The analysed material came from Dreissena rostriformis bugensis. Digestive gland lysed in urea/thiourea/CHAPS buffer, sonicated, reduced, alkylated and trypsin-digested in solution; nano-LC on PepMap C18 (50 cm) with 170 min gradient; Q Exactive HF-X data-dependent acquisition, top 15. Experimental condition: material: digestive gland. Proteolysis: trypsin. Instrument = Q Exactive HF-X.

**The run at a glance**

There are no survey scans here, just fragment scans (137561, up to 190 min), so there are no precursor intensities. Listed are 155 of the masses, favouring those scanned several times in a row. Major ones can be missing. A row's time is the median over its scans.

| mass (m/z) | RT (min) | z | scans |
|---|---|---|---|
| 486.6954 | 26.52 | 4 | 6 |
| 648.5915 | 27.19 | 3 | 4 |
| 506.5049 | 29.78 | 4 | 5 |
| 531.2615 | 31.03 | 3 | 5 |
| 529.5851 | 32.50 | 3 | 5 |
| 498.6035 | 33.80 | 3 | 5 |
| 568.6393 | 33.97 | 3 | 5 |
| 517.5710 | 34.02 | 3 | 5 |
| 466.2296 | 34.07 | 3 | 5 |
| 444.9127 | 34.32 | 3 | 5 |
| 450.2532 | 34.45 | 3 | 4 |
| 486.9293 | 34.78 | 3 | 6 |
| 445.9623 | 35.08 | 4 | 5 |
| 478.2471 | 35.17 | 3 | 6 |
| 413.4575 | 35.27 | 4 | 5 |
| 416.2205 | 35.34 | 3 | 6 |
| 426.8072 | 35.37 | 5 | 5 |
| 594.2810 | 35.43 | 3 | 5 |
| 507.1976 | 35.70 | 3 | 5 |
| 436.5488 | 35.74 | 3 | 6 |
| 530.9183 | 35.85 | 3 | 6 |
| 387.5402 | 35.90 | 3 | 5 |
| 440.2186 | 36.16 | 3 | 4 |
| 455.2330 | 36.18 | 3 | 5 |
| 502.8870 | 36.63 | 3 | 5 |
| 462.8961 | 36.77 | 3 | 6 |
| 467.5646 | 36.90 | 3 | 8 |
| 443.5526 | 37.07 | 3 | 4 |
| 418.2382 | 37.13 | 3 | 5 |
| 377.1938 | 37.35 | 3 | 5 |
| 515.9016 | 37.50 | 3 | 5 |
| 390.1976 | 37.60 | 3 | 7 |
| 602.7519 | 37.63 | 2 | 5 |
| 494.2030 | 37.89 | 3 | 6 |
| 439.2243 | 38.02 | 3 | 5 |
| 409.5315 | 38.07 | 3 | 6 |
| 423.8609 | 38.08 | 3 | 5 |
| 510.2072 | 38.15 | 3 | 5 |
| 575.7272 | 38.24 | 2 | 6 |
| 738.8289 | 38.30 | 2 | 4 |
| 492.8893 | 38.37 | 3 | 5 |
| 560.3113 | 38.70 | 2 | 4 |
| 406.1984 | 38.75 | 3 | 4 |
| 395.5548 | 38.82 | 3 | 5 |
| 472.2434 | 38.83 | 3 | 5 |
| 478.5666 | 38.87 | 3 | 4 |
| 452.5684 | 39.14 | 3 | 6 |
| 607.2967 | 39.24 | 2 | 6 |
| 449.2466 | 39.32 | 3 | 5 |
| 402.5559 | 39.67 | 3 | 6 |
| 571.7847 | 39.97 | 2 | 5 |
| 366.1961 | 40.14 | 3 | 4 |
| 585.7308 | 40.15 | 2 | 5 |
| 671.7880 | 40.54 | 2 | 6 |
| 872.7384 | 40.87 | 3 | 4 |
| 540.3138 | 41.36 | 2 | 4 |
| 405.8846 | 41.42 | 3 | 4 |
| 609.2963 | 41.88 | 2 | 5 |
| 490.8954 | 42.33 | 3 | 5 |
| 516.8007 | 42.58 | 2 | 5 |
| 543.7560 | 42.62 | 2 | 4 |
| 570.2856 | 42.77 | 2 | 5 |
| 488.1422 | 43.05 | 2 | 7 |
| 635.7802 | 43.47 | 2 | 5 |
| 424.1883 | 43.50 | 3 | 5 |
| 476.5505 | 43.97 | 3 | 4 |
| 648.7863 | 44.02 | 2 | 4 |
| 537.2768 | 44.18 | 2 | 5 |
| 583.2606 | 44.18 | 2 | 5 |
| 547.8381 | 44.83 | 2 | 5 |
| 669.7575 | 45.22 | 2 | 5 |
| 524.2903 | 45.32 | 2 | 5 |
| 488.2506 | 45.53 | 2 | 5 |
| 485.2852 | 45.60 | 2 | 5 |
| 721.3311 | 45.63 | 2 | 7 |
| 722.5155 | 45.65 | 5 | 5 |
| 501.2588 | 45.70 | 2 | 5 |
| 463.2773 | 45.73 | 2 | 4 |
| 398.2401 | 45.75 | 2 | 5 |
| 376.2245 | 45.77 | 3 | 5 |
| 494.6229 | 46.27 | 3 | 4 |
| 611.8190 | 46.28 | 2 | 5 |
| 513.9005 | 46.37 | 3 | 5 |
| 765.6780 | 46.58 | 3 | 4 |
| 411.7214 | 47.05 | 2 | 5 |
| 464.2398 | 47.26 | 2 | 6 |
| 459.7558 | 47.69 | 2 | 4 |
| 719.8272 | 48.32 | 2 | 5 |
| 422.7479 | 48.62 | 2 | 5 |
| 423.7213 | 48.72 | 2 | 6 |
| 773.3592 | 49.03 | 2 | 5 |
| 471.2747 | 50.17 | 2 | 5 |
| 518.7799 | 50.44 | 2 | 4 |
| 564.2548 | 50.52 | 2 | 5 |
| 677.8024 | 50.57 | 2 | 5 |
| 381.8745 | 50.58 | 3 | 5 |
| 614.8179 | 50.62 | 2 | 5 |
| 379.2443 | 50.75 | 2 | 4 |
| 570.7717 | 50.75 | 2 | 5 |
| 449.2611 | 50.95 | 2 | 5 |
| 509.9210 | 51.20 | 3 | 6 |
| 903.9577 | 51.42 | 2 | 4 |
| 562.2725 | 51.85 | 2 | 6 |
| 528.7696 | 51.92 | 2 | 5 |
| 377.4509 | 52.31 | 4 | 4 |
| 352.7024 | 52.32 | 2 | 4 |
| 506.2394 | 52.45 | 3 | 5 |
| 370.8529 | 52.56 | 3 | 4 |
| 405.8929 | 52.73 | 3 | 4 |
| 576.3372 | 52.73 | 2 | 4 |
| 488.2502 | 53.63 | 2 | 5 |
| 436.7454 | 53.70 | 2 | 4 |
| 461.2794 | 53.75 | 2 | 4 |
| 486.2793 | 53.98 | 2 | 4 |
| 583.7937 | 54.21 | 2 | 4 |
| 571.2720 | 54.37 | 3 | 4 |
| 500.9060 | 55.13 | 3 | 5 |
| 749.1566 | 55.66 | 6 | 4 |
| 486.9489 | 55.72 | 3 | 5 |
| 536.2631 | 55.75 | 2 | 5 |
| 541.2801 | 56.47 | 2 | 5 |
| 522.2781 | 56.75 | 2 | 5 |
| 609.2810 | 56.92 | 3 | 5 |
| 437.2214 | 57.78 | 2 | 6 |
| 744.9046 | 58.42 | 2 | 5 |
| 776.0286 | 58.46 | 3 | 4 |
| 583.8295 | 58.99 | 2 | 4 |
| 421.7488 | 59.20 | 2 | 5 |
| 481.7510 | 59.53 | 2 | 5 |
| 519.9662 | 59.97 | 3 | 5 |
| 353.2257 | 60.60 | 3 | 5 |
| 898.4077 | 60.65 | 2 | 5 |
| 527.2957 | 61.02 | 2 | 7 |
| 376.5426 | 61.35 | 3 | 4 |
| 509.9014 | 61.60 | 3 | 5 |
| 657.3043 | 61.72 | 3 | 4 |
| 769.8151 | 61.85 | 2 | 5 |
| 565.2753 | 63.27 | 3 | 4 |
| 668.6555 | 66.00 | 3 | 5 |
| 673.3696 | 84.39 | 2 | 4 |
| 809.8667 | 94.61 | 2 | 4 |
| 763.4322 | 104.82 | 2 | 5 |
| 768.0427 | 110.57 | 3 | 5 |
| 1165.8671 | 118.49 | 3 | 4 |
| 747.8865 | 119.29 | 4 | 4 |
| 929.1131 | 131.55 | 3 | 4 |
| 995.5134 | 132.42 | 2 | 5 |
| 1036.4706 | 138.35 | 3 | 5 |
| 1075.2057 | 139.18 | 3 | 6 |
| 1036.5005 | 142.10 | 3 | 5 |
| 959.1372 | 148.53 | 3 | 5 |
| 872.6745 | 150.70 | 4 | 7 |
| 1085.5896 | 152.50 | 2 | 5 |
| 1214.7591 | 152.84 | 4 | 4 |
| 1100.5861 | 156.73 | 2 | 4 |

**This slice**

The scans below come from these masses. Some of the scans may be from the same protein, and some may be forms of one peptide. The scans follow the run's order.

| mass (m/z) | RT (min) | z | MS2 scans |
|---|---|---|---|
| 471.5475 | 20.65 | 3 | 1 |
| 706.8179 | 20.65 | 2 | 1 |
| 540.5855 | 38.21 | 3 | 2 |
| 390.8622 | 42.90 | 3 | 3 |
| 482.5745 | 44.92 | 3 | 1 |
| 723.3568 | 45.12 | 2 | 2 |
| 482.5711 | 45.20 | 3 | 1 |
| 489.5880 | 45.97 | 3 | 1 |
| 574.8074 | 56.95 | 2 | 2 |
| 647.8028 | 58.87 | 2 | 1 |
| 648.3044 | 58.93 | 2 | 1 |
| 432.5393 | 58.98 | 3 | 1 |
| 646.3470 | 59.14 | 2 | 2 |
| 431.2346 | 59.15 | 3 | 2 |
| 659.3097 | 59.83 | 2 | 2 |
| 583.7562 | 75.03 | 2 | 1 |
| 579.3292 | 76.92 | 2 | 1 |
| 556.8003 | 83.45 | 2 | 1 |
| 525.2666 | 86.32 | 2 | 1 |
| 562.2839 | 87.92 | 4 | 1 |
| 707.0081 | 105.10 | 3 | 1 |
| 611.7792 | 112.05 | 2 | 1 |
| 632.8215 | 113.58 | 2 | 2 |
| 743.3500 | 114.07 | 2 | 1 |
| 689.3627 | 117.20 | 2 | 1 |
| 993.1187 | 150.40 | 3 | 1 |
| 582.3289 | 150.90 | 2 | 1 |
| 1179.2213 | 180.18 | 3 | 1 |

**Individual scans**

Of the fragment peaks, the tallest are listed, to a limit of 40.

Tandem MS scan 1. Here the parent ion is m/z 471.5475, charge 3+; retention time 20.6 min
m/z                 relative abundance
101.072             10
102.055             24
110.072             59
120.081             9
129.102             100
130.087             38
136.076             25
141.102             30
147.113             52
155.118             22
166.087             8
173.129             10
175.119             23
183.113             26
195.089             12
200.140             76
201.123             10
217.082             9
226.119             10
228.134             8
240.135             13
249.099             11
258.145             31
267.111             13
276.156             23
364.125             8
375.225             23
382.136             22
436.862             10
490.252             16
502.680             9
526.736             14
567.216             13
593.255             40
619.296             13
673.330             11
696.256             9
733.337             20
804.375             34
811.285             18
Call: NIDEHANEDVEK (99%)
Source protein: Ras-related protein Rab-10 (DPMN_082337, A0A9D4BHC5, Dreissena polymorpha)
Annotated peaks: 102.055 -> E immonium, 110.072 -> H immonium, 129.102 -> y1-H2O, 130.087 -> y1-NH3, 147.113 -> y1, 200.140 -> a2, 228.134 -> b2, 249.099 -> internal EH-H2O, 258.145 -> y2-H2O, 267.111 -> internal EH, 276.156 -> y2, 364.125 -> internal DEH-H2O, 375.225 -> y3, 382.136 -> internal DEH, 490.252 -> y4, 526.736 -> y9-H2O²⁺, 593.255 -> y10²⁺, 619.296 -> y5, 733.337 -> y6, 804.375 -> y7

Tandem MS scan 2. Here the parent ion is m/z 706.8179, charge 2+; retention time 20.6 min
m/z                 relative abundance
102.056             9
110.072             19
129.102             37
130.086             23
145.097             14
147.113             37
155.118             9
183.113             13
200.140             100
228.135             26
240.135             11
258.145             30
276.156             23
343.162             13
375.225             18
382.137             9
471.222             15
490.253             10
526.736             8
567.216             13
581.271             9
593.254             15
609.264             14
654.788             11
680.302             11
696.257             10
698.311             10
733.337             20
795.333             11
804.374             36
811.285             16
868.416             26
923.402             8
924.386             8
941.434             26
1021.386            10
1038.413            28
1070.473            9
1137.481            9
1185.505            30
Same neutral mass as scan 1, in a different charge state and at about the same time. Shared peaks include that scan's b2, y1, y2, y3, y4, y6, y7 and y10²⁺.
Call: NIDEHANEDVEK (99%)
Source protein: Ras-related protein Rab-10 (DPMN_082337, A0A9D4BHC5, Dreissena polymorpha)
Annotated peaks: 102.056 -> E immonium, 110.072 -> H immonium, 129.102 -> y1-H2O, 130.086 -> y1-NH3, 147.113 -> y1, 200.140 -> a2, 228.135 -> b2, 258.145 -> y2-H2O, 276.156 -> y2, 343.162 -> b3, 375.225 -> y3, 382.137 -> internal DEH, 471.222 -> y8²⁺, 490.253 -> y4, 526.736 -> y9-H2O²⁺, 581.271 -> a5, 593.254 -> y10²⁺, 609.264 -> b5, 680.302 -> b6, 698.311 -> precursor-NH3²⁺, 733.337 -> y6, 804.374 -> y7, 941.434 -> y8, 1021.386 -> b9-NH3, 1038.413 -> b9, 1070.473 -> y9, 1137.481 -> b10, 1185.505 -> y10

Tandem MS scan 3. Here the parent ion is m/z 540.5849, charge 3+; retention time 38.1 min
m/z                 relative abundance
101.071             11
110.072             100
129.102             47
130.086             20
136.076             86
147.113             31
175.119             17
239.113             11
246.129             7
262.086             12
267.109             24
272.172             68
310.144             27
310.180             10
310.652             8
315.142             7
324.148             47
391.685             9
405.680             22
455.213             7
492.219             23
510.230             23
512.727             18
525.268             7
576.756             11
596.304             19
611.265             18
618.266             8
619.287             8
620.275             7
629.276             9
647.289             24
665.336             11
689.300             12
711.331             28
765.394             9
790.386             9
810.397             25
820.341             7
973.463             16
Call: HEAATHYVDAGSAYK (99%)
Source protein: Alpha-soluble NSF attachment protein (DPMN_101682, A0A9D4R8J9, Dreissena polymorpha)
Annotated peaks: 110.072 -> H immonium, 129.102 -> y1-H2O, 130.086 -> y1-NH3, 136.076 -> Y immonium, 147.113 -> y1, 239.113 -> a2, 267.109 -> b2, 315.142 -> b6-H2O²⁺, 324.148 -> b6²⁺, 405.680 -> b7²⁺, 455.213 -> b8²⁺, 492.219 -> b5-H2O, 510.230 -> b5, 512.727 -> b9²⁺, 525.268 -> y5, 576.756 -> b11²⁺, 596.304 -> y6, 611.265 -> b12-H2O²⁺, 620.275 -> b12²⁺, 629.276 -> b6-H2O, 647.289 -> b6, 711.331 -> y7, 810.397 -> y8, 973.463 -> y9

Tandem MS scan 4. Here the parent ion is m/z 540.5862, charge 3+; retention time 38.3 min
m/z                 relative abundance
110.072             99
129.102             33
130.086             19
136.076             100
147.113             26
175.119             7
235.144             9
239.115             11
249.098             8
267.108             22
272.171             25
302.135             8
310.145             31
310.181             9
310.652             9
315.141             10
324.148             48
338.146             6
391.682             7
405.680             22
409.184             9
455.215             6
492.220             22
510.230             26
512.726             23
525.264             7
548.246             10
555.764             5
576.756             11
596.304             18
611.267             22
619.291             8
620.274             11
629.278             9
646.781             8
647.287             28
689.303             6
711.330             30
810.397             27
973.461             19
Same precursor as scan 3 and at about the same time. Recurring here: scan 3's b11²⁺, b12²⁺, y1, y5, y6, y7, y8 and y9.
Call: HEAATHYVDAGSAYK (99%)
Source protein: Alpha-soluble NSF attachment protein (DPMN_101682, A0A9D4R8J9, Dreissena polymorpha)
Annotated peaks: 110.072 -> H immonium, 129.102 -> y1-H2O, 130.086 -> y1-NH3, 136.076 -> Y immonium, 147.113 -> y1, 239.115 -> a2, 249.098 -> b2-H2O, 267.108 -> b2, 315.141 -> b6-H2O²⁺, 324.148 -> b6²⁺, 338.146 -> b3, 405.680 -> b7²⁺, 409.184 -> b4, 455.215 -> b8²⁺, 492.220 -> b5-H2O, 510.230 -> b5, 512.726 -> b9²⁺, 525.264 -> y5, 548.246 -> b10²⁺, 555.764 -> y10²⁺, 576.756 -> b11²⁺, 596.304 -> y6, 611.267 -> b12-H2O²⁺, 619.291 -> a6, 620.274 -> b12²⁺, 629.278 -> b6-H2O, 646.781 -> b13-H2O²⁺, 647.287 -> b6, 711.330 -> y7, 810.397 -> y8, 973.461 -> y9

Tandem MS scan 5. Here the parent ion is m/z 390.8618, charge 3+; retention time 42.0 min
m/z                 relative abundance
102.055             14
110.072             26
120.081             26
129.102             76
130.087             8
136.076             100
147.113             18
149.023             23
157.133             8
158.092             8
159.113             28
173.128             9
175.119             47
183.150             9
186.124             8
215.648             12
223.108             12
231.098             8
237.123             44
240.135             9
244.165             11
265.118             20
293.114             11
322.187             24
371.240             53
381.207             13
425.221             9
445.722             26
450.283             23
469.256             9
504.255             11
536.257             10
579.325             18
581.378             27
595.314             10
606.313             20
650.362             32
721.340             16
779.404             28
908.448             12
Call: YSAKDHFFR (99%)
Source protein: Alpha-soluble NSF attachment protein (DPMN_101682, A0A9D4R8J9, Dreissena polymorpha)
Annotated peaks: 110.072 -> H immonium, 120.081 -> F immonium, 136.076 -> Y immonium, 158.092 -> y1-NH3, 175.119 -> y1, 223.108 -> a2, 322.187 -> y2, 425.221 -> y6²⁺, 469.256 -> y3, 504.255 -> y8²⁺, 606.313 -> y4, 721.340 -> y5

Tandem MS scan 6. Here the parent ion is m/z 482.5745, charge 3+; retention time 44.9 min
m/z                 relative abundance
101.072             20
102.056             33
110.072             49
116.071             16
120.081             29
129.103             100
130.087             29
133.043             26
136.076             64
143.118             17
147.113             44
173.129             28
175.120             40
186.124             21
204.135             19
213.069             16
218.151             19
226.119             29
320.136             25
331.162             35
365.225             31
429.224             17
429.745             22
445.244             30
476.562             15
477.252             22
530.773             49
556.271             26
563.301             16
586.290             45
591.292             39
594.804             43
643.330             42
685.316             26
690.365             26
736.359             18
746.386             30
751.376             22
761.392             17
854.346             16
Call: KSDPQEAVNC[+57.0215]LGK (99%)
Source protein: Alpha-soluble NSF attachment protein (DPMN_101682, A0A9D4R8J9, Dreissena polymorpha)
Annotated peaks: 101.072 -> Q immonium, 102.056 -> E immonium, 129.103 -> y1-H2O, 130.087 -> y1-NH3, 133.043 -> C(cam) immonium, 147.113 -> y1, 186.124 -> y2-H2O, 204.135 -> y2, 331.162 -> b3, 477.252 -> y4, 556.271 -> b5, 591.292 -> y5, 685.316 -> b6, 690.365 -> y6, 761.392 -> y7

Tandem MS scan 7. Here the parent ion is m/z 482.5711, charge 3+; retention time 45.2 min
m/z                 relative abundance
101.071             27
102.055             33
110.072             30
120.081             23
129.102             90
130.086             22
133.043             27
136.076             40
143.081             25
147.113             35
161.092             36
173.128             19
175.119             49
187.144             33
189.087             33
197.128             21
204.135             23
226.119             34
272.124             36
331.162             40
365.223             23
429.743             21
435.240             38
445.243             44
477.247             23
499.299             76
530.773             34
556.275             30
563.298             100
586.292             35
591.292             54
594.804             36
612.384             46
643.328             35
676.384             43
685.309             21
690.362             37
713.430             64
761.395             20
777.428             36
The same precursor as scan 6 and at about the same time. The peaks in common include that scan's b5, b6, y1, y2, y4, y5, y6 and y7.
Call: KSDPQEAVNC[+57.0215]LGK (99%)
Source protein: Alpha-soluble NSF attachment protein (DPMN_101682, A0A9D4R8J9, Dreissena polymorpha)
Annotated peaks: 101.071 -> Q immonium, 102.055 -> E immonium, 129.102 -> y1-H2O, 130.086 -> y1-NH3, 133.043 -> C(cam) immonium, 147.113 -> y1, 204.135 -> y2, 331.162 -> b3, 477.247 -> y4, 556.275 -> b5, 591.292 -> y5, 685.309 -> b6, 690.362 -> y6, 761.395 -> y7
Apparently also in the isolation window: TSTIQIM[+15.9949]R, 2+, precursor 483.26. Ions: 175.119 -> y1, 189.087 -> b2, 435.240 -> y3, 563.298 -> y4, 676.384 -> y5, 777.428 -> y6

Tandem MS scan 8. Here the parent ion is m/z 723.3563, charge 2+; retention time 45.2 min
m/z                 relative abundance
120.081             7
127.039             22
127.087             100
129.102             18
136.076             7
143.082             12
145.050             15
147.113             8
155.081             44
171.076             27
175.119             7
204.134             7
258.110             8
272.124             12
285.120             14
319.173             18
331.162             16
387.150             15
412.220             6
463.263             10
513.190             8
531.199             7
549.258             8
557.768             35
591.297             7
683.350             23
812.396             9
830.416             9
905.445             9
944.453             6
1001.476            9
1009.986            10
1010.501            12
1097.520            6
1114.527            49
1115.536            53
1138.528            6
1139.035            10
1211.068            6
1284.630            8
Same neutral mass as scan 6, in a different charge state and at about the same time. The peaks in common include scan 6's b3, y1, y2 and y5.
Call: KSDPQEAVNC[+57.0215]LGK (90%)
Source protein: Alpha-soluble NSF attachment protein (DPMN_101682, A0A9D4R8J9, Dreissena polymorpha)
Annotated peaks: 129.102 -> y1-H2O, 147.113 -> y1, 204.134 -> y2, 331.162 -> b3, 591.297 -> y5, 1001.476 -> y9-NH3

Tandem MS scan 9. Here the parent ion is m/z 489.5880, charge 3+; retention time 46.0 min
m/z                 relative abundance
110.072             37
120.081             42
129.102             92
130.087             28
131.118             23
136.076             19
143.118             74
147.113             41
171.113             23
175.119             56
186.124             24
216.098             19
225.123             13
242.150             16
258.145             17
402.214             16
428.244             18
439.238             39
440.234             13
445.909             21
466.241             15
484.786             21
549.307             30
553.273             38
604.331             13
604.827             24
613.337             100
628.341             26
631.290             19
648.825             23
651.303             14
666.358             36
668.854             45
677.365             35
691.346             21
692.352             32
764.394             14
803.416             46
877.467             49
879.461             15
Call: AVLENHHISSGFR (99%)
Source protein: Phosphodiesterase (DPMN_183873, A0A9D4DHT7, Dreissena polymorpha)
Annotated peaks: 110.072 -> H immonium, 120.081 -> F immonium, 143.118 -> a2, 171.113 -> b2, 175.119 -> y1, 402.214 -> y7²⁺, 466.241 -> y4, 553.273 -> y5, 648.825 -> y11²⁺, 666.358 -> y6, 803.416 -> y7

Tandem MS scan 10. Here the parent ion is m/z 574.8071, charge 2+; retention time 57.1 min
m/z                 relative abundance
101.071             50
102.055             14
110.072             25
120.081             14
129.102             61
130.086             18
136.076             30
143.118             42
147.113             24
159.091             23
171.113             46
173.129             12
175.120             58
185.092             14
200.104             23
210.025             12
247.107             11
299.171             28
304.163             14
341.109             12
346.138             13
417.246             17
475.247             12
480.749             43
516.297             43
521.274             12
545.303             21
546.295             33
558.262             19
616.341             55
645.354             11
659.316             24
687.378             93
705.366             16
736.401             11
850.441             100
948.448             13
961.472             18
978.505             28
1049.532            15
Call: VAQYAAQLER (99%)
Source protein: Alpha-soluble NSF attachment protein (DPMN_101682, A0A9D4R8J9, Dreissena polymorpha)
Annotated peaks: 101.071 -> Q immonium, 102.055 -> E immonium, 136.076 -> Y immonium, 143.118 -> a2, 171.113 -> b2, 175.120 -> y1, 200.104 -> internal AQ, 299.171 -> b3, 304.163 -> y2, 417.246 -> y3, 480.749 -> y8-H2O²⁺, 545.303 -> y4, 616.341 -> y5, 687.378 -> y6, 850.441 -> y7, 961.472 -> y8-NH3, 978.505 -> y8, 1049.532 -> y9

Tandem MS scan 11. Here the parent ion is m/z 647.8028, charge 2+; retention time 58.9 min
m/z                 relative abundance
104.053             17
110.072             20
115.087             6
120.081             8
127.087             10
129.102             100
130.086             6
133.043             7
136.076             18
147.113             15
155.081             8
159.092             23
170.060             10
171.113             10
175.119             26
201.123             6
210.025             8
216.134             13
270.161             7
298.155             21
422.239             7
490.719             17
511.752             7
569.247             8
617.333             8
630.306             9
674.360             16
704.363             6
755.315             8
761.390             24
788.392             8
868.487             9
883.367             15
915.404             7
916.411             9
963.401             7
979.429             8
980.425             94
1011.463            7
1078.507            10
Call: KWPGAGESFC[+57.0215]R (99%)
Source protein: Alpha-soluble NSF attachment protein (DPMN_101682, A0A9D4R8J9, Dreissena polymorpha)
Annotated peaks: 120.081 -> F immonium, 133.043 -> C(cam) immonium, 159.092 -> W immonium, 175.119 -> y1, 298.155 -> b2-NH3, 490.719 -> y9²⁺, 569.247 -> y4, 755.315 -> y6, 883.367 -> y8, 963.401 -> y9-NH3, 980.425 -> y9

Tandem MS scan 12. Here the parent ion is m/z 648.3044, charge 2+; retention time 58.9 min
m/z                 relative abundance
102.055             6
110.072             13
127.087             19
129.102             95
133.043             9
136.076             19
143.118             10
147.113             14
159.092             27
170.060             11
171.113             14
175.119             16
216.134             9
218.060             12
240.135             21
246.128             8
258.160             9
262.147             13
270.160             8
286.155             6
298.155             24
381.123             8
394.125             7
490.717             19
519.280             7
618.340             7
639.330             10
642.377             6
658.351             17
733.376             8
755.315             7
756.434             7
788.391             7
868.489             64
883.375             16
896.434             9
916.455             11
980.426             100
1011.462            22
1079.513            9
Call: KWPGAGESFC[+57.0215]R picked at isotope +1 (90%)
Source protein: Alpha-soluble NSF attachment protein (DPMN_101682, A0A9D4R8J9, Dreissena polymorpha)
Annotated peaks: 102.055 -> E immonium, 133.043 -> C(cam) immonium, 159.092 -> W immonium, 175.119 -> y1, 298.155 -> b2-NH3, 490.717 -> y9²⁺, 755.315 -> y6, 883.375 -> y8, 980.426 -> y9

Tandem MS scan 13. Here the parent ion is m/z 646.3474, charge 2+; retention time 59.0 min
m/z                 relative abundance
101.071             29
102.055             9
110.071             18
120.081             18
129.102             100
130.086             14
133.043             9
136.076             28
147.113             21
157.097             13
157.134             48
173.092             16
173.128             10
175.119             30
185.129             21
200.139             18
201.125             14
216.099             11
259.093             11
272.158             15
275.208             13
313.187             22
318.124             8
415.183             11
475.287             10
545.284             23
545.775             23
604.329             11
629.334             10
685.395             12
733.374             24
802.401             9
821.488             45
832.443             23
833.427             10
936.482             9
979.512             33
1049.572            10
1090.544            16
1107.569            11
Call: AIQFVEEAEKK (99%)
Source protein: Alpha-soluble NSF attachment protein (DPMN_101682, A0A9D4R8J9, Dreissena polymorpha)
Annotated peaks: 101.071 -> Q immonium, 102.055 -> E immonium, 120.081 -> F immonium, 129.102 -> y1-H2O, 130.086 -> y1-NH3, 147.113 -> y1, 157.134 -> a2, 185.129 -> b2, 259.093 -> internal EE, 275.208 -> y2, 313.187 -> b3, 475.287 -> y4, 545.284 -> y9-H2O²⁺, 545.775 -> y9-NH3²⁺, 604.329 -> y5, 733.374 -> y6, 832.443 -> y7, 979.512 -> y8, 1090.544 -> y9-NH3, 1107.569 -> y9

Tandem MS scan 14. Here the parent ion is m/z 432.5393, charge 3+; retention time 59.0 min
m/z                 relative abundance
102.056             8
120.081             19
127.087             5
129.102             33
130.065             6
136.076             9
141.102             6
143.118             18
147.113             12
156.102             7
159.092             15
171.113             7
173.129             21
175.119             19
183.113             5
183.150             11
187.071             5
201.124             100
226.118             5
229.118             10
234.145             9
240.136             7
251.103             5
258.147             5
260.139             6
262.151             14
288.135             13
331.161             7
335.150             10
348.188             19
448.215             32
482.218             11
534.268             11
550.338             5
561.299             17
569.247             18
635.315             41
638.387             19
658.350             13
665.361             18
Call: KWPGAGESFC[+57.0215]R picked at isotope +1 (85%)
Source protein: Alpha-soluble NSF attachment protein (DPMN_101682, A0A9D4R8J9, Dreissena polymorpha)
Annotated peaks: 102.056 -> E immonium, 120.081 -> F immonium, 159.092 -> W immonium, 175.119 -> y1, 335.150 -> y2, 482.218 -> y3, 569.247 -> y4

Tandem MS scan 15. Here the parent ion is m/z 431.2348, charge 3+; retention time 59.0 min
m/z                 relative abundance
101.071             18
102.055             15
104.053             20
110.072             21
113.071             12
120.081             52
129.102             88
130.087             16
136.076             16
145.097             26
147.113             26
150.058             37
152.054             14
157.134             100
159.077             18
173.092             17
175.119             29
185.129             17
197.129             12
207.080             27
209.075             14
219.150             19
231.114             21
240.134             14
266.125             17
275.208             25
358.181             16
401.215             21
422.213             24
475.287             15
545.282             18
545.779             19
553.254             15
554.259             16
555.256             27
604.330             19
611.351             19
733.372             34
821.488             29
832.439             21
Same neutral mass as scan 13, at another charge and at about the same time. Shared peaks include scan 13's b2, y1, y2, y4, y5, y6 and y7.
Call: AIQFVEEAEKK (99%)
Source protein: Alpha-soluble NSF attachment protein (DPMN_101682, A0A9D4R8J9, Dreissena polymorpha)
Annotated peaks: 101.071 -> Q immonium, 102.055 -> E immonium, 120.081 -> F immonium, 129.102 -> y1-H2O, 130.087 -> y1-NH3, 147.113 -> y1, 157.134 -> a2, 185.129 -> b2, 275.208 -> y2, 358.181 -> y6-H2O²⁺, 475.287 -> y4, 545.282 -> y9-H2O²⁺, 545.779 -> y9-NH3²⁺, 604.330 -> y5, 733.372 -> y6, 832.439 -> y7

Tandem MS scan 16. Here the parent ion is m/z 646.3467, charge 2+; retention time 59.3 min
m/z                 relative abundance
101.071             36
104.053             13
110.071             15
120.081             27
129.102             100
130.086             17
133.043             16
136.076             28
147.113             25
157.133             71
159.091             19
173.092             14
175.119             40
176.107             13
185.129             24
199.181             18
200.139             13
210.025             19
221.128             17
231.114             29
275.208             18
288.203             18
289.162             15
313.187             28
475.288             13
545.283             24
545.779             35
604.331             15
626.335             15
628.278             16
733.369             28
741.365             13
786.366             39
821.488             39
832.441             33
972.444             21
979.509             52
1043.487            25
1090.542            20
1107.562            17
The same precursor as scan 13 and at about the same time. The peaks in common include scan 13's y1, y2, y4, y5, y6, y7, y8 and y9.
Call: AIQFVEEAEKK (99%)
Source protein: Alpha-soluble NSF attachment protein (DPMN_101682, A0A9D4R8J9, Dreissena polymorpha)
Annotated peaks: 101.071 -> Q immonium, 120.081 -> F immonium, 129.102 -> y1-H2O, 130.086 -> y1-NH3, 147.113 -> y1, 157.133 -> a2, 185.129 -> b2, 275.208 -> y2, 313.187 -> b3, 475.288 -> y4, 545.283 -> y9-H2O²⁺, 545.779 -> y9-NH3²⁺, 604.331 -> y5, 733.369 -> y6, 832.441 -> y7, 979.509 -> y8, 1090.542 -> y9-NH3, 1107.562 -> y9

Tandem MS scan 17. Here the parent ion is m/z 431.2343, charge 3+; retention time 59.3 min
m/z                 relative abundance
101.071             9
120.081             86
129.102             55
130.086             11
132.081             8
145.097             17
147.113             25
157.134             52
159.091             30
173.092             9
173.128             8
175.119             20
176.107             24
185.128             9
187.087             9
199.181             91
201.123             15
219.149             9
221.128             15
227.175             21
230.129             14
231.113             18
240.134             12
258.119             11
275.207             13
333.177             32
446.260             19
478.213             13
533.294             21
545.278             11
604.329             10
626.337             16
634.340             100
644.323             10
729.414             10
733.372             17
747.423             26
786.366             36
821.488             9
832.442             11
The same neutral mass as scan 13, in a different charge state and at about the same time. Recurring here: that scan's b2, y1, y2, y5, y6 and y7.
Call: AIQFVEEAEKK (98%)
Source protein: Alpha-soluble NSF attachment protein (DPMN_101682, A0A9D4R8J9, Dreissena polymorpha)
Annotated peaks: 101.071 -> Q immonium, 120.081 -> F immonium, 129.102 -> y1-H2O, 130.086 -> y1-NH3, 147.113 -> y1, 157.134 -> a2, 185.128 -> b2, 275.207 -> y2, 545.278 -> y9-H2O²⁺, 604.329 -> y5, 733.372 -> y6, 832.442 -> y7

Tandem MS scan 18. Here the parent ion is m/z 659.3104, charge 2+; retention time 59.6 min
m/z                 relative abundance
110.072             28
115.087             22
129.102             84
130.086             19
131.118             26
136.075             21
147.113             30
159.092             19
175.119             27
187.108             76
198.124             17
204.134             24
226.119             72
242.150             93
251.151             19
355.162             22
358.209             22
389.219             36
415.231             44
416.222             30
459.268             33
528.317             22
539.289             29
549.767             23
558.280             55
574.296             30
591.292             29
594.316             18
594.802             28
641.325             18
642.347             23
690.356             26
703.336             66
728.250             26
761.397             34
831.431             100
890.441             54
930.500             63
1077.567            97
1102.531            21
Relative to scan 7, the neutral mass is about 128.09 Da lighter. The peaks in common include scan 7's y1, y2, y5, y6 and y7.
Call: SDPQEAVNC[+57.0215]LGK (99%)
Source protein: Alpha-soluble NSF attachment protein (DPMN_101682, A0A9D4R8J9, Dreissena polymorpha)
Annotated peaks: 129.102 -> y1-H2O, 130.086 -> y1-NH3, 147.113 -> y1, 187.108 -> y2-NH3, 204.134 -> y2, 355.162 -> internal PQE, 549.767 -> y10-NH3²⁺, 558.280 -> y10²⁺, 591.292 -> y5, 690.356 -> y6, 761.397 -> y7, 890.441 -> y8

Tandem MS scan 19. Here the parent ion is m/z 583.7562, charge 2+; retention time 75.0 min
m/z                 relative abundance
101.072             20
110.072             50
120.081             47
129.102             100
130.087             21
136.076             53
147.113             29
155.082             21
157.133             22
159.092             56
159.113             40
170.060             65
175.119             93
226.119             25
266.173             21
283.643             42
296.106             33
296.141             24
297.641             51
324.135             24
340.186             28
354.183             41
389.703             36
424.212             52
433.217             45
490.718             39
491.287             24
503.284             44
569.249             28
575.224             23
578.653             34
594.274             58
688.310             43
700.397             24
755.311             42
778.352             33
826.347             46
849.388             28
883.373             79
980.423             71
Relative to scan 11, this peptide measures about 128.09 Da lighter. The peaks in common include that scan's y1, y4, y6, y8, y9 and y9²⁺.
Call: WPGAGESFC[+57.0215]R (99%)
Source protein: Alpha-soluble NSF attachment protein (DPMN_101682, A0A9D4R8J9, Dreissena polymorpha)
Annotated peaks: 120.081 -> F immonium, 159.092 -> W immonium, 175.119 -> y1, 226.119 -> internal PGA, 490.718 -> y9²⁺, 569.249 -> y4, 755.311 -> y6, 826.347 -> y7, 883.373 -> y8, 980.423 -> y9

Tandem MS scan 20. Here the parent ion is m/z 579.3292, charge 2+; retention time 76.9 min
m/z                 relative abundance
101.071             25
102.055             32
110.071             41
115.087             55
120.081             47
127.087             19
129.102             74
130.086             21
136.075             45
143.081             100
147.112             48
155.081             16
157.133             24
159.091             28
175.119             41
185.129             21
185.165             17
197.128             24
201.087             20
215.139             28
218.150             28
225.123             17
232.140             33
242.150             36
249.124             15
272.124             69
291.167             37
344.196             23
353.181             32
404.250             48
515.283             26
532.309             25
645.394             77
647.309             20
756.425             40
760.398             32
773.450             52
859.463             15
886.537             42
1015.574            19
Call: AAELQLQLGSK (99%)
Source protein: Alpha-soluble NSF attachment protein (DPMN_101682, A0A9D4R8J9, Dreissena polymorpha)
Annotated peaks: 101.071 -> Q immonium, 102.055 -> E immonium, 115.087 -> a2, 129.102 -> y1-H2O, 130.086 -> y1-NH3, 143.081 -> b2, 147.112 -> y1, 201.087 -> internal AE, 242.150 -> internal LQ, 272.124 -> b3, 291.167 -> y3, 404.250 -> y4, 515.283 -> y5-NH3, 532.309 -> y5, 645.394 -> y6, 756.425 -> y7-NH3, 773.450 -> y7, 886.537 -> y8, 1015.574 -> y9

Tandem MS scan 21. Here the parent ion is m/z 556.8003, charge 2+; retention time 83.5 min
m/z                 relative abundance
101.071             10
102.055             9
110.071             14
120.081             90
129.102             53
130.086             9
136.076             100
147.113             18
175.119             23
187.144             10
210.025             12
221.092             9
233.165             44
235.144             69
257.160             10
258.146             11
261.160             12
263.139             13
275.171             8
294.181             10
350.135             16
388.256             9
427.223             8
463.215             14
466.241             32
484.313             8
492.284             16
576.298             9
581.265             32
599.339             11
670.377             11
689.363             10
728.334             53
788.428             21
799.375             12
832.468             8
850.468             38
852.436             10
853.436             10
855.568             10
Call: YVGYELLQK (80%)
Source protein: Phosphodiesterase (DPMN_183873, A0A9D4DHT7, Dreissena polymorpha), if the peptide is right
Annotated peaks: 101.071 -> Q immonium, 102.055 -> E immonium, 129.102 -> y1-H2O, 130.086 -> y1-NH3, 136.076 -> Y immonium, 147.113 -> y1, 235.144 -> a2, 257.160 -> y2-H2O, 258.146 -> y2-NH3, 263.139 -> b2, 275.171 -> y2, 350.135 -> internal GYE, 388.256 -> y3, 484.313 -> y4-NH3, 850.468 -> y7
Apparently also in the isolation window: KLEIDANSAFDQYR, 3+, precursor 557.28. Ions: 175.119 -> y1, 466.241 -> y3, 581.265 -> y4, 599.339 -> b5, 670.377 -> b6, 728.334 -> y5, 799.375 -> y6

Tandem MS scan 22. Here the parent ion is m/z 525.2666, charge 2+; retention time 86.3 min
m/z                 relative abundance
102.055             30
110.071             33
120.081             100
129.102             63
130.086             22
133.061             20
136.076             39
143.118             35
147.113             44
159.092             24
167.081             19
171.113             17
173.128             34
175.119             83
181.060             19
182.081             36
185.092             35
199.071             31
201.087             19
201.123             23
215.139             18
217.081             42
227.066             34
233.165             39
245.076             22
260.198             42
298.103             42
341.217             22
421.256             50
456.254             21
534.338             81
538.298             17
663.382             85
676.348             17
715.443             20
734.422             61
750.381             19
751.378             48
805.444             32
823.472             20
Call: EDAAELFVR (99%)
Source protein: Alpha-soluble NSF attachment protein (DPMN_101682, A0A9D4R8J9, Dreissena polymorpha)
Annotated peaks: 102.055 -> a1, 120.081 -> F immonium, 175.119 -> y1, 201.087 -> internal AE, 217.081 -> a2, 227.066 -> b2-H2O, 245.076 -> b2, 298.103 -> b3-H2O, 421.256 -> y3, 534.338 -> y4, 663.382 -> y5, 734.422 -> y6, 805.444 -> y7

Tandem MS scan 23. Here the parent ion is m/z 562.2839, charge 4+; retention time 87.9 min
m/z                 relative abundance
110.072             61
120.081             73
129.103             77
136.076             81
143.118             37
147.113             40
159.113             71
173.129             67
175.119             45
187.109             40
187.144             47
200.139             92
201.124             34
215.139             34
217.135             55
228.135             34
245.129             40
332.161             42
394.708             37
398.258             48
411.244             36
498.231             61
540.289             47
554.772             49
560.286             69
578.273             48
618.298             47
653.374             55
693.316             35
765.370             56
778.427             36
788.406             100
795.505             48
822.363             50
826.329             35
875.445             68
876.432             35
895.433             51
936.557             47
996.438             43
Call: QGDREQELGLPFSPLC[+57.0215]DRK picked at isotope +1 (90%)
Source protein: Phosphodiesterase (DPMN_183873, A0A9D4DHT7, Dreissena polymorpha)
Annotated peaks: 120.081 -> F immonium, 129.103 -> y1-H2O, 147.113 -> y1, 332.161 -> internal PFS, 394.708 -> y6²⁺, 498.231 -> b9-H2O²⁺, 554.772 -> b10-H2O²⁺, 560.286 -> y9²⁺, 578.273 -> y4, 788.406 -> y6, 826.329 -> b7-NH3, 875.445 -> y7, 996.438 -> b9-NH3

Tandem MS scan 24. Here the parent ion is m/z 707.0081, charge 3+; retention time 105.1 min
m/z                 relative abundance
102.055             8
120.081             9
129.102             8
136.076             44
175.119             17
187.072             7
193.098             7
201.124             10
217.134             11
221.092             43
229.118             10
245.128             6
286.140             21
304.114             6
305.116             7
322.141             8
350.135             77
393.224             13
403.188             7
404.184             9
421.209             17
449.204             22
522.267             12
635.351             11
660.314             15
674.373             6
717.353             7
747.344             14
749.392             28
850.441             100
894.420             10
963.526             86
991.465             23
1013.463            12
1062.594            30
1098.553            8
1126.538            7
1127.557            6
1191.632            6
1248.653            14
Call: QGDREQELGLPFSPLC[+57.0215]DR picked at isotope +2 (90%)
Source protein: Phosphodiesterase (DPMN_183873, A0A9D4DHT7, Dreissena polymorpha)
Annotated peaks: 102.055 -> E immonium, 120.081 -> F immonium, 175.119 -> y1, 660.314 -> y5, 747.344 -> y6, 894.420 -> y7, 991.465 -> y8, 1013.463 -> b9, 1098.553 -> a10, 1126.538 -> b10

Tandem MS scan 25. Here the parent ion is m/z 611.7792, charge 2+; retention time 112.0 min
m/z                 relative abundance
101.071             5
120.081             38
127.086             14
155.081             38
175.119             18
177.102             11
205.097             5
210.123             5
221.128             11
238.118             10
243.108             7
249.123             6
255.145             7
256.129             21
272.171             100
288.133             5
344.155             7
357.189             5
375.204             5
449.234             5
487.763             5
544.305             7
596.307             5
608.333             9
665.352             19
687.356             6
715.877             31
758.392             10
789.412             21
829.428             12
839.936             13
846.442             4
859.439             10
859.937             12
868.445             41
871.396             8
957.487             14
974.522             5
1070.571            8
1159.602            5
Call: GFFGSMFGGSTK (90%)
Source protein: Alpha-soluble NSF attachment protein (DPMN_101682, A0A9D4R8J9, Dreissena polymorpha)
Annotated peaks: 120.081 -> F immonium, 177.102 -> a2, 205.097 -> b2, 449.234 -> y5, 596.307 -> y6, 871.396 -> y9

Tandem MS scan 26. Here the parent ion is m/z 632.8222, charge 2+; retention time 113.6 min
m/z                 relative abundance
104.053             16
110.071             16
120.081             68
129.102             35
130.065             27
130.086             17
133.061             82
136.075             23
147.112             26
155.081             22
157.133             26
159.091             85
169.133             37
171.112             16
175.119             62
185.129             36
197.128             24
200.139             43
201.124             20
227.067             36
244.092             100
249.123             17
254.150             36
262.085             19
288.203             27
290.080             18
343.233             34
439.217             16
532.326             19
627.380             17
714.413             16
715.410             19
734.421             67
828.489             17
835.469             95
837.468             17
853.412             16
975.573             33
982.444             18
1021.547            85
Call: DQWTTTMLLR (99%)
Source protein: Alpha-soluble NSF attachment protein (DPMN_101682, A0A9D4R8J9, Dreissena polymorpha)
Annotated peaks: 104.053 -> M immonium, 159.091 -> W immonium, 175.119 -> y1, 227.067 -> b2-NH3, 244.092 -> b2, 288.203 -> y2, 532.326 -> y4, 734.421 -> y6, 835.469 -> y7, 1021.547 -> y8

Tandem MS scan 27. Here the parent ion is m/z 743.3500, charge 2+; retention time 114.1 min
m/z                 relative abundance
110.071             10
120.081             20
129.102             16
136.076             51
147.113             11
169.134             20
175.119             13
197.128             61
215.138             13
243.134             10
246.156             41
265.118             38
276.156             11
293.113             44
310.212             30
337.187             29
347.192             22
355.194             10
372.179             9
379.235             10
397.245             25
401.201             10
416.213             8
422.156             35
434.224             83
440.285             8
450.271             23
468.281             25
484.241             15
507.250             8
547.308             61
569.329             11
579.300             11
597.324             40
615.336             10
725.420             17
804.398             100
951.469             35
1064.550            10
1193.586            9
Call: YEELFPQFADAR (99%)
Source protein: Alpha-soluble NSF attachment protein (DPMN_101682, A0A9D4R8J9, Dreissena polymorpha)
Annotated peaks: 120.081 -> F immonium, 136.076 -> Y immonium, 175.119 -> y1, 215.138 -> internal EL-CO, 243.134 -> internal EL, 246.156 -> y2, 265.118 -> a2, 293.113 -> b2, 372.179 -> internal EEL, 422.156 -> b3, 804.398 -> y7, 951.469 -> y8, 1064.550 -> y9, 1193.586 -> y10

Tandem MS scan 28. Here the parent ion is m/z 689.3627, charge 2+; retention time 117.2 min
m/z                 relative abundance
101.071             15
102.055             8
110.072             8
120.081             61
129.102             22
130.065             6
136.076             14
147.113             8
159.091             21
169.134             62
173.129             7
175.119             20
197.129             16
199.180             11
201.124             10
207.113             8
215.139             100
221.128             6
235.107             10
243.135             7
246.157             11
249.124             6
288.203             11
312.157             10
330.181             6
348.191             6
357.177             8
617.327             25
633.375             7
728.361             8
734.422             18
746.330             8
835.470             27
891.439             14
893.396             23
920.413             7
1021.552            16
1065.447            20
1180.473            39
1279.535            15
Relative to scan 26, the neutral mass is about 113.08 Da heavier. The peaks in common include that scan's y1, y2, y6, y7 and y8. Shifted by that mass: scan 26's b2 to 357.177 (b3 here).
Call: LDQWTTTMLLR (99%)
Source protein: Alpha-soluble NSF attachment protein (DPMN_101682, A0A9D4R8J9, Dreissena polymorpha)
Annotated peaks: 101.071 -> Q immonium, 159.091 -> W immonium, 175.119 -> y1, 201.124 -> a2, 288.203 -> y2, 357.177 -> b3, 633.375 -> y5, 734.422 -> y6, 835.470 -> y7, 1021.552 -> y8

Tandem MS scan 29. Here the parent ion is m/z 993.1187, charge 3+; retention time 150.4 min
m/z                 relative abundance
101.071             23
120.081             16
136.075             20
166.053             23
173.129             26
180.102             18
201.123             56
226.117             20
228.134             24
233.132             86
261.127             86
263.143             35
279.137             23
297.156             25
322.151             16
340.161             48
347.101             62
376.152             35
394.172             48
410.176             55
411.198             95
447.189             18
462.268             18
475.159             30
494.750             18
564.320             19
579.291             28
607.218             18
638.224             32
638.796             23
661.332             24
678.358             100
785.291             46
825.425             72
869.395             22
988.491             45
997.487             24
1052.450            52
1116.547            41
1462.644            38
Call: SLVQAC[+57.0215]EDEDADVFTDAIKEYDSISR picked at isotope +1 (60%)
Source protein: Alpha-soluble NSF attachment protein (DPMN_101682, A0A9D4R8J9, Dreissena polymorpha), if the peptide is right
Annotated peaks: 101.071 -> Q immonium, 120.081 -> F immonium, 136.075 -> Y immonium, 173.129 -> a2, 201.123 -> b2, 462.268 -> y4, 869.395 -> y7, 997.487 -> y8

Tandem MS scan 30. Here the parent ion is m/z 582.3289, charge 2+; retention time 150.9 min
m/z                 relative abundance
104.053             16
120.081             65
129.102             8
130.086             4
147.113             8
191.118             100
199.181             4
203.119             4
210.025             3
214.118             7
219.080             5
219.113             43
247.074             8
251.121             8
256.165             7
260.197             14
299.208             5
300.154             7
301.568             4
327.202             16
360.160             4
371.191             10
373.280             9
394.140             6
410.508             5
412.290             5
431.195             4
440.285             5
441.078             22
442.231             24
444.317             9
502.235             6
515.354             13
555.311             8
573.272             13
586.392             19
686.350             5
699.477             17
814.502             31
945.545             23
Call: AFMDLAAAILK (99%)
Source protein: Ras-related protein Rab-10 (DPMN_082337, A0A9D4BHC5, Dreissena polymorpha)
Annotated peaks: 104.053 -> M immonium, 120.081 -> F immonium, 129.102 -> y1-H2O, 130.086 -> y1-NH3, 147.113 -> y1, 191.118 -> a2, 214.118 -> internal AAA, 219.080 -> internal MD-CO, 219.113 -> b2, 247.074 -> internal MD, 256.165 -> internal LAA, 260.197 -> y2, 300.154 -> internal DLA, 327.202 -> internal LAAA, 360.160 -> internal MDL, 371.191 -> internal DLAA, 373.280 -> y3, 394.140 -> internal FMD, 431.195 -> internal MDLA, 444.317 -> y4, 515.354 -> y5, 586.392 -> y6, 699.477 -> y7, 814.502 -> y8, 945.545 -> y9

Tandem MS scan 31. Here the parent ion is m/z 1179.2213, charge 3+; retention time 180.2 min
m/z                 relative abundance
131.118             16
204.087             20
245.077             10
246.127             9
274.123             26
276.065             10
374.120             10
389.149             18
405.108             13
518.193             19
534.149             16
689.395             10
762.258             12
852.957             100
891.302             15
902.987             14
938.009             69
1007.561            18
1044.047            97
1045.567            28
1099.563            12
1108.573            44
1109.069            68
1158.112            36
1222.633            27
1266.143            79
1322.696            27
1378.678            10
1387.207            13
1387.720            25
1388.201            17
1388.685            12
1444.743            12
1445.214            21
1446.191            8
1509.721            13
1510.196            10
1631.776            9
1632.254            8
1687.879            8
Call: LC[+57.0215]DEEDELSEVEPDAVPTEVRDWLALTFTR picked at isotope +1 (99%)
Source protein: Phosphodiesterase (DPMN_183873, A0A9D4DHT7, Dreissena polymorpha)
Annotated peaks: 245.077 -> internal DE, 246.127 -> a2, 274.123 -> b2, 276.065 -> internal C[+57.0215]D, 374.120 -> internal DEE, 389.149 -> b3, 405.108 -> internal C[+57.0215]DE, 518.193 -> b4, 534.149 -> internal C[+57.0215]DEE, 689.395 -> y11²⁺, 762.258 -> b6, 852.957 -> y14²⁺, 891.302 -> b7, 938.009 -> y16²⁺, 1007.561 -> y8, 1044.047 -> y18²⁺, 1099.563 -> y19-H2O²⁺, 1108.573 -> y19²⁺, 1109.069 -> y19²⁺+i, 1158.112 -> y20²⁺, 1222.633 -> y21²⁺, 1266.143 -> y22²⁺, 1322.696 -> y23²⁺, 1378.678 -> y24-NH3²⁺, 1387.207 -> y24²⁺, 1387.720 -> y24²⁺+i, 1444.743 -> y25²⁺, 1687.879 -> y14-NH3

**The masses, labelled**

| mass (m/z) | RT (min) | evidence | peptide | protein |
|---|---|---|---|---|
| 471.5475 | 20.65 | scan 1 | NIDEHANEDVEK | Ras-related protein Rab-10 (A0A9D4BHC5) |
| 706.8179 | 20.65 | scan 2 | NIDEHANEDVEK | Ras-related protein Rab-10 (A0A9D4BHC5) |
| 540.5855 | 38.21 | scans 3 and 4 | HEAATHYVDAGSAYK | Alpha-soluble NSF attachment protein (A0A9D4R8J9) |
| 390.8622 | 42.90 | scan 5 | YSAKDHFFR | Alpha-soluble NSF attachment protein (A0A9D4R8J9) |
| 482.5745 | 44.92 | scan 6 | KSDPQEAVNC[+57.0215]LGK | Alpha-soluble NSF attachment protein (A0A9D4R8J9) |
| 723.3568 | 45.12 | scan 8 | KSDPQEAVNC[+57.0215]LGK | Alpha-soluble NSF attachment protein (A0A9D4R8J9) |
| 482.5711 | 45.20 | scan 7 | KSDPQEAVNC[+57.0215]LGK | Alpha-soluble NSF attachment protein (A0A9D4R8J9) |
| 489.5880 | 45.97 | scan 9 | AVLENHHISSGFR | Phosphodiesterase (A0A9D4DHT7) |
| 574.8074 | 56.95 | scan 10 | VAQYAAQLER | Alpha-soluble NSF attachment protein (A0A9D4R8J9) |
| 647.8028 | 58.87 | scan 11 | KWPGAGESFC[+57.0215]R | Alpha-soluble NSF attachment protein (A0A9D4R8J9) |
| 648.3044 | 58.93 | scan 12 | KWPGAGESFC[+57.0215]R picked at isotope +1 | Alpha-soluble NSF attachment protein (A0A9D4R8J9) |
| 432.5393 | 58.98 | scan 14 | KWPGAGESFC[+57.0215]R picked at isotope +1 | Alpha-soluble NSF attachment protein (A0A9D4R8J9) |
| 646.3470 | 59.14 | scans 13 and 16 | AIQFVEEAEKK | Alpha-soluble NSF attachment protein (A0A9D4R8J9) |
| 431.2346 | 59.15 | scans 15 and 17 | AIQFVEEAEKK | Alpha-soluble NSF attachment protein (A0A9D4R8J9) |
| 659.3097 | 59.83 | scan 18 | SDPQEAVNC[+57.0215]LGK | Alpha-soluble NSF attachment protein (A0A9D4R8J9) |
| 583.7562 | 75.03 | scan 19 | WPGAGESFC[+57.0215]R | Alpha-soluble NSF attachment protein (A0A9D4R8J9) |
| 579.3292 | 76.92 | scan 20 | AAELQLQLGSK | Alpha-soluble NSF attachment protein (A0A9D4R8J9) |
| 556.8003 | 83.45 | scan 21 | YVGYELLQK (uncertain) | Phosphodiesterase (A0A9D4DHT7), if the peptide is right |
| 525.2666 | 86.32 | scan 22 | EDAAELFVR | Alpha-soluble NSF attachment protein (A0A9D4R8J9) |
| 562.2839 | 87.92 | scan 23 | QGDREQELGLPFSPLC[+57.0215]DRK picked at isotope +1 | Phosphodiesterase (A0A9D4DHT7) |
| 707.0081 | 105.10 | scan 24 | QGDREQELGLPFSPLC[+57.0215]DR picked at isotope +2 | Phosphodiesterase (A0A9D4DHT7) |
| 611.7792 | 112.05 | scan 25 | GFFGSMFGGSTK | Alpha-soluble NSF attachment protein (A0A9D4R8J9) |
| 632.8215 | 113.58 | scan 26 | DQWTTTMLLR | Alpha-soluble NSF attachment protein (A0A9D4R8J9) |
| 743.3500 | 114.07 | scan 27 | YEELFPQFADAR | Alpha-soluble NSF attachment protein (A0A9D4R8J9) |
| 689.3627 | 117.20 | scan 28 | LDQWTTTMLLR | Alpha-soluble NSF attachment protein (A0A9D4R8J9) |
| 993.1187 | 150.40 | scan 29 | SLVQAC[+57.0215]EDEDADVFTDAIKEYDSISR picked at isotope +1 (uncertain) | Alpha-soluble NSF attachment protein (A0A9D4R8J9), if the peptide is right |
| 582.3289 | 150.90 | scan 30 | AFMDLAAAILK | Ras-related protein Rab-10 (A0A9D4BHC5) |
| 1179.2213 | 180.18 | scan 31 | LC[+57.0215]DEEDELSEVEPDAVPTEVRDWLALTFTR picked at isotope +1 | Phosphodiesterase (A0A9D4DHT7) |

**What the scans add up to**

- Scans 1, 2 and 30: 2 peptides of Ras-related protein Rab-10 (DPMN_082337, A0A9D4BHC5, Dreissena polymorpha). These scans cover residues 106-117 and 162-172 of its 199 residues.
- Scans 3, 4, 5, 6, 7, 8, 10, 11, 12, 13, 14, 15, 16, 17, 18, 19, 20, 22, 25, 26, 27 and 28: 14 peptides of Alpha-soluble NSF attachment protein (DPMN_101682, A0A9D4R8J9, Dreissena polymorpha). These scans cover residues 8-18, 24-35, 37-45, 55-104, 166-175, 198-206, 226-237 and 270-280 of its 291 residues. Scan 29 may belong here too.
- Scans 9, 23, 24 and 31: 4 peptides of Phosphodiesterase (DPMN_183873, A0A9D4DHT7, Dreissena polymorpha). These scans cover residues 267-296, 479-491 and 584-602 of its 697 residues. Scan 21 may belong here too.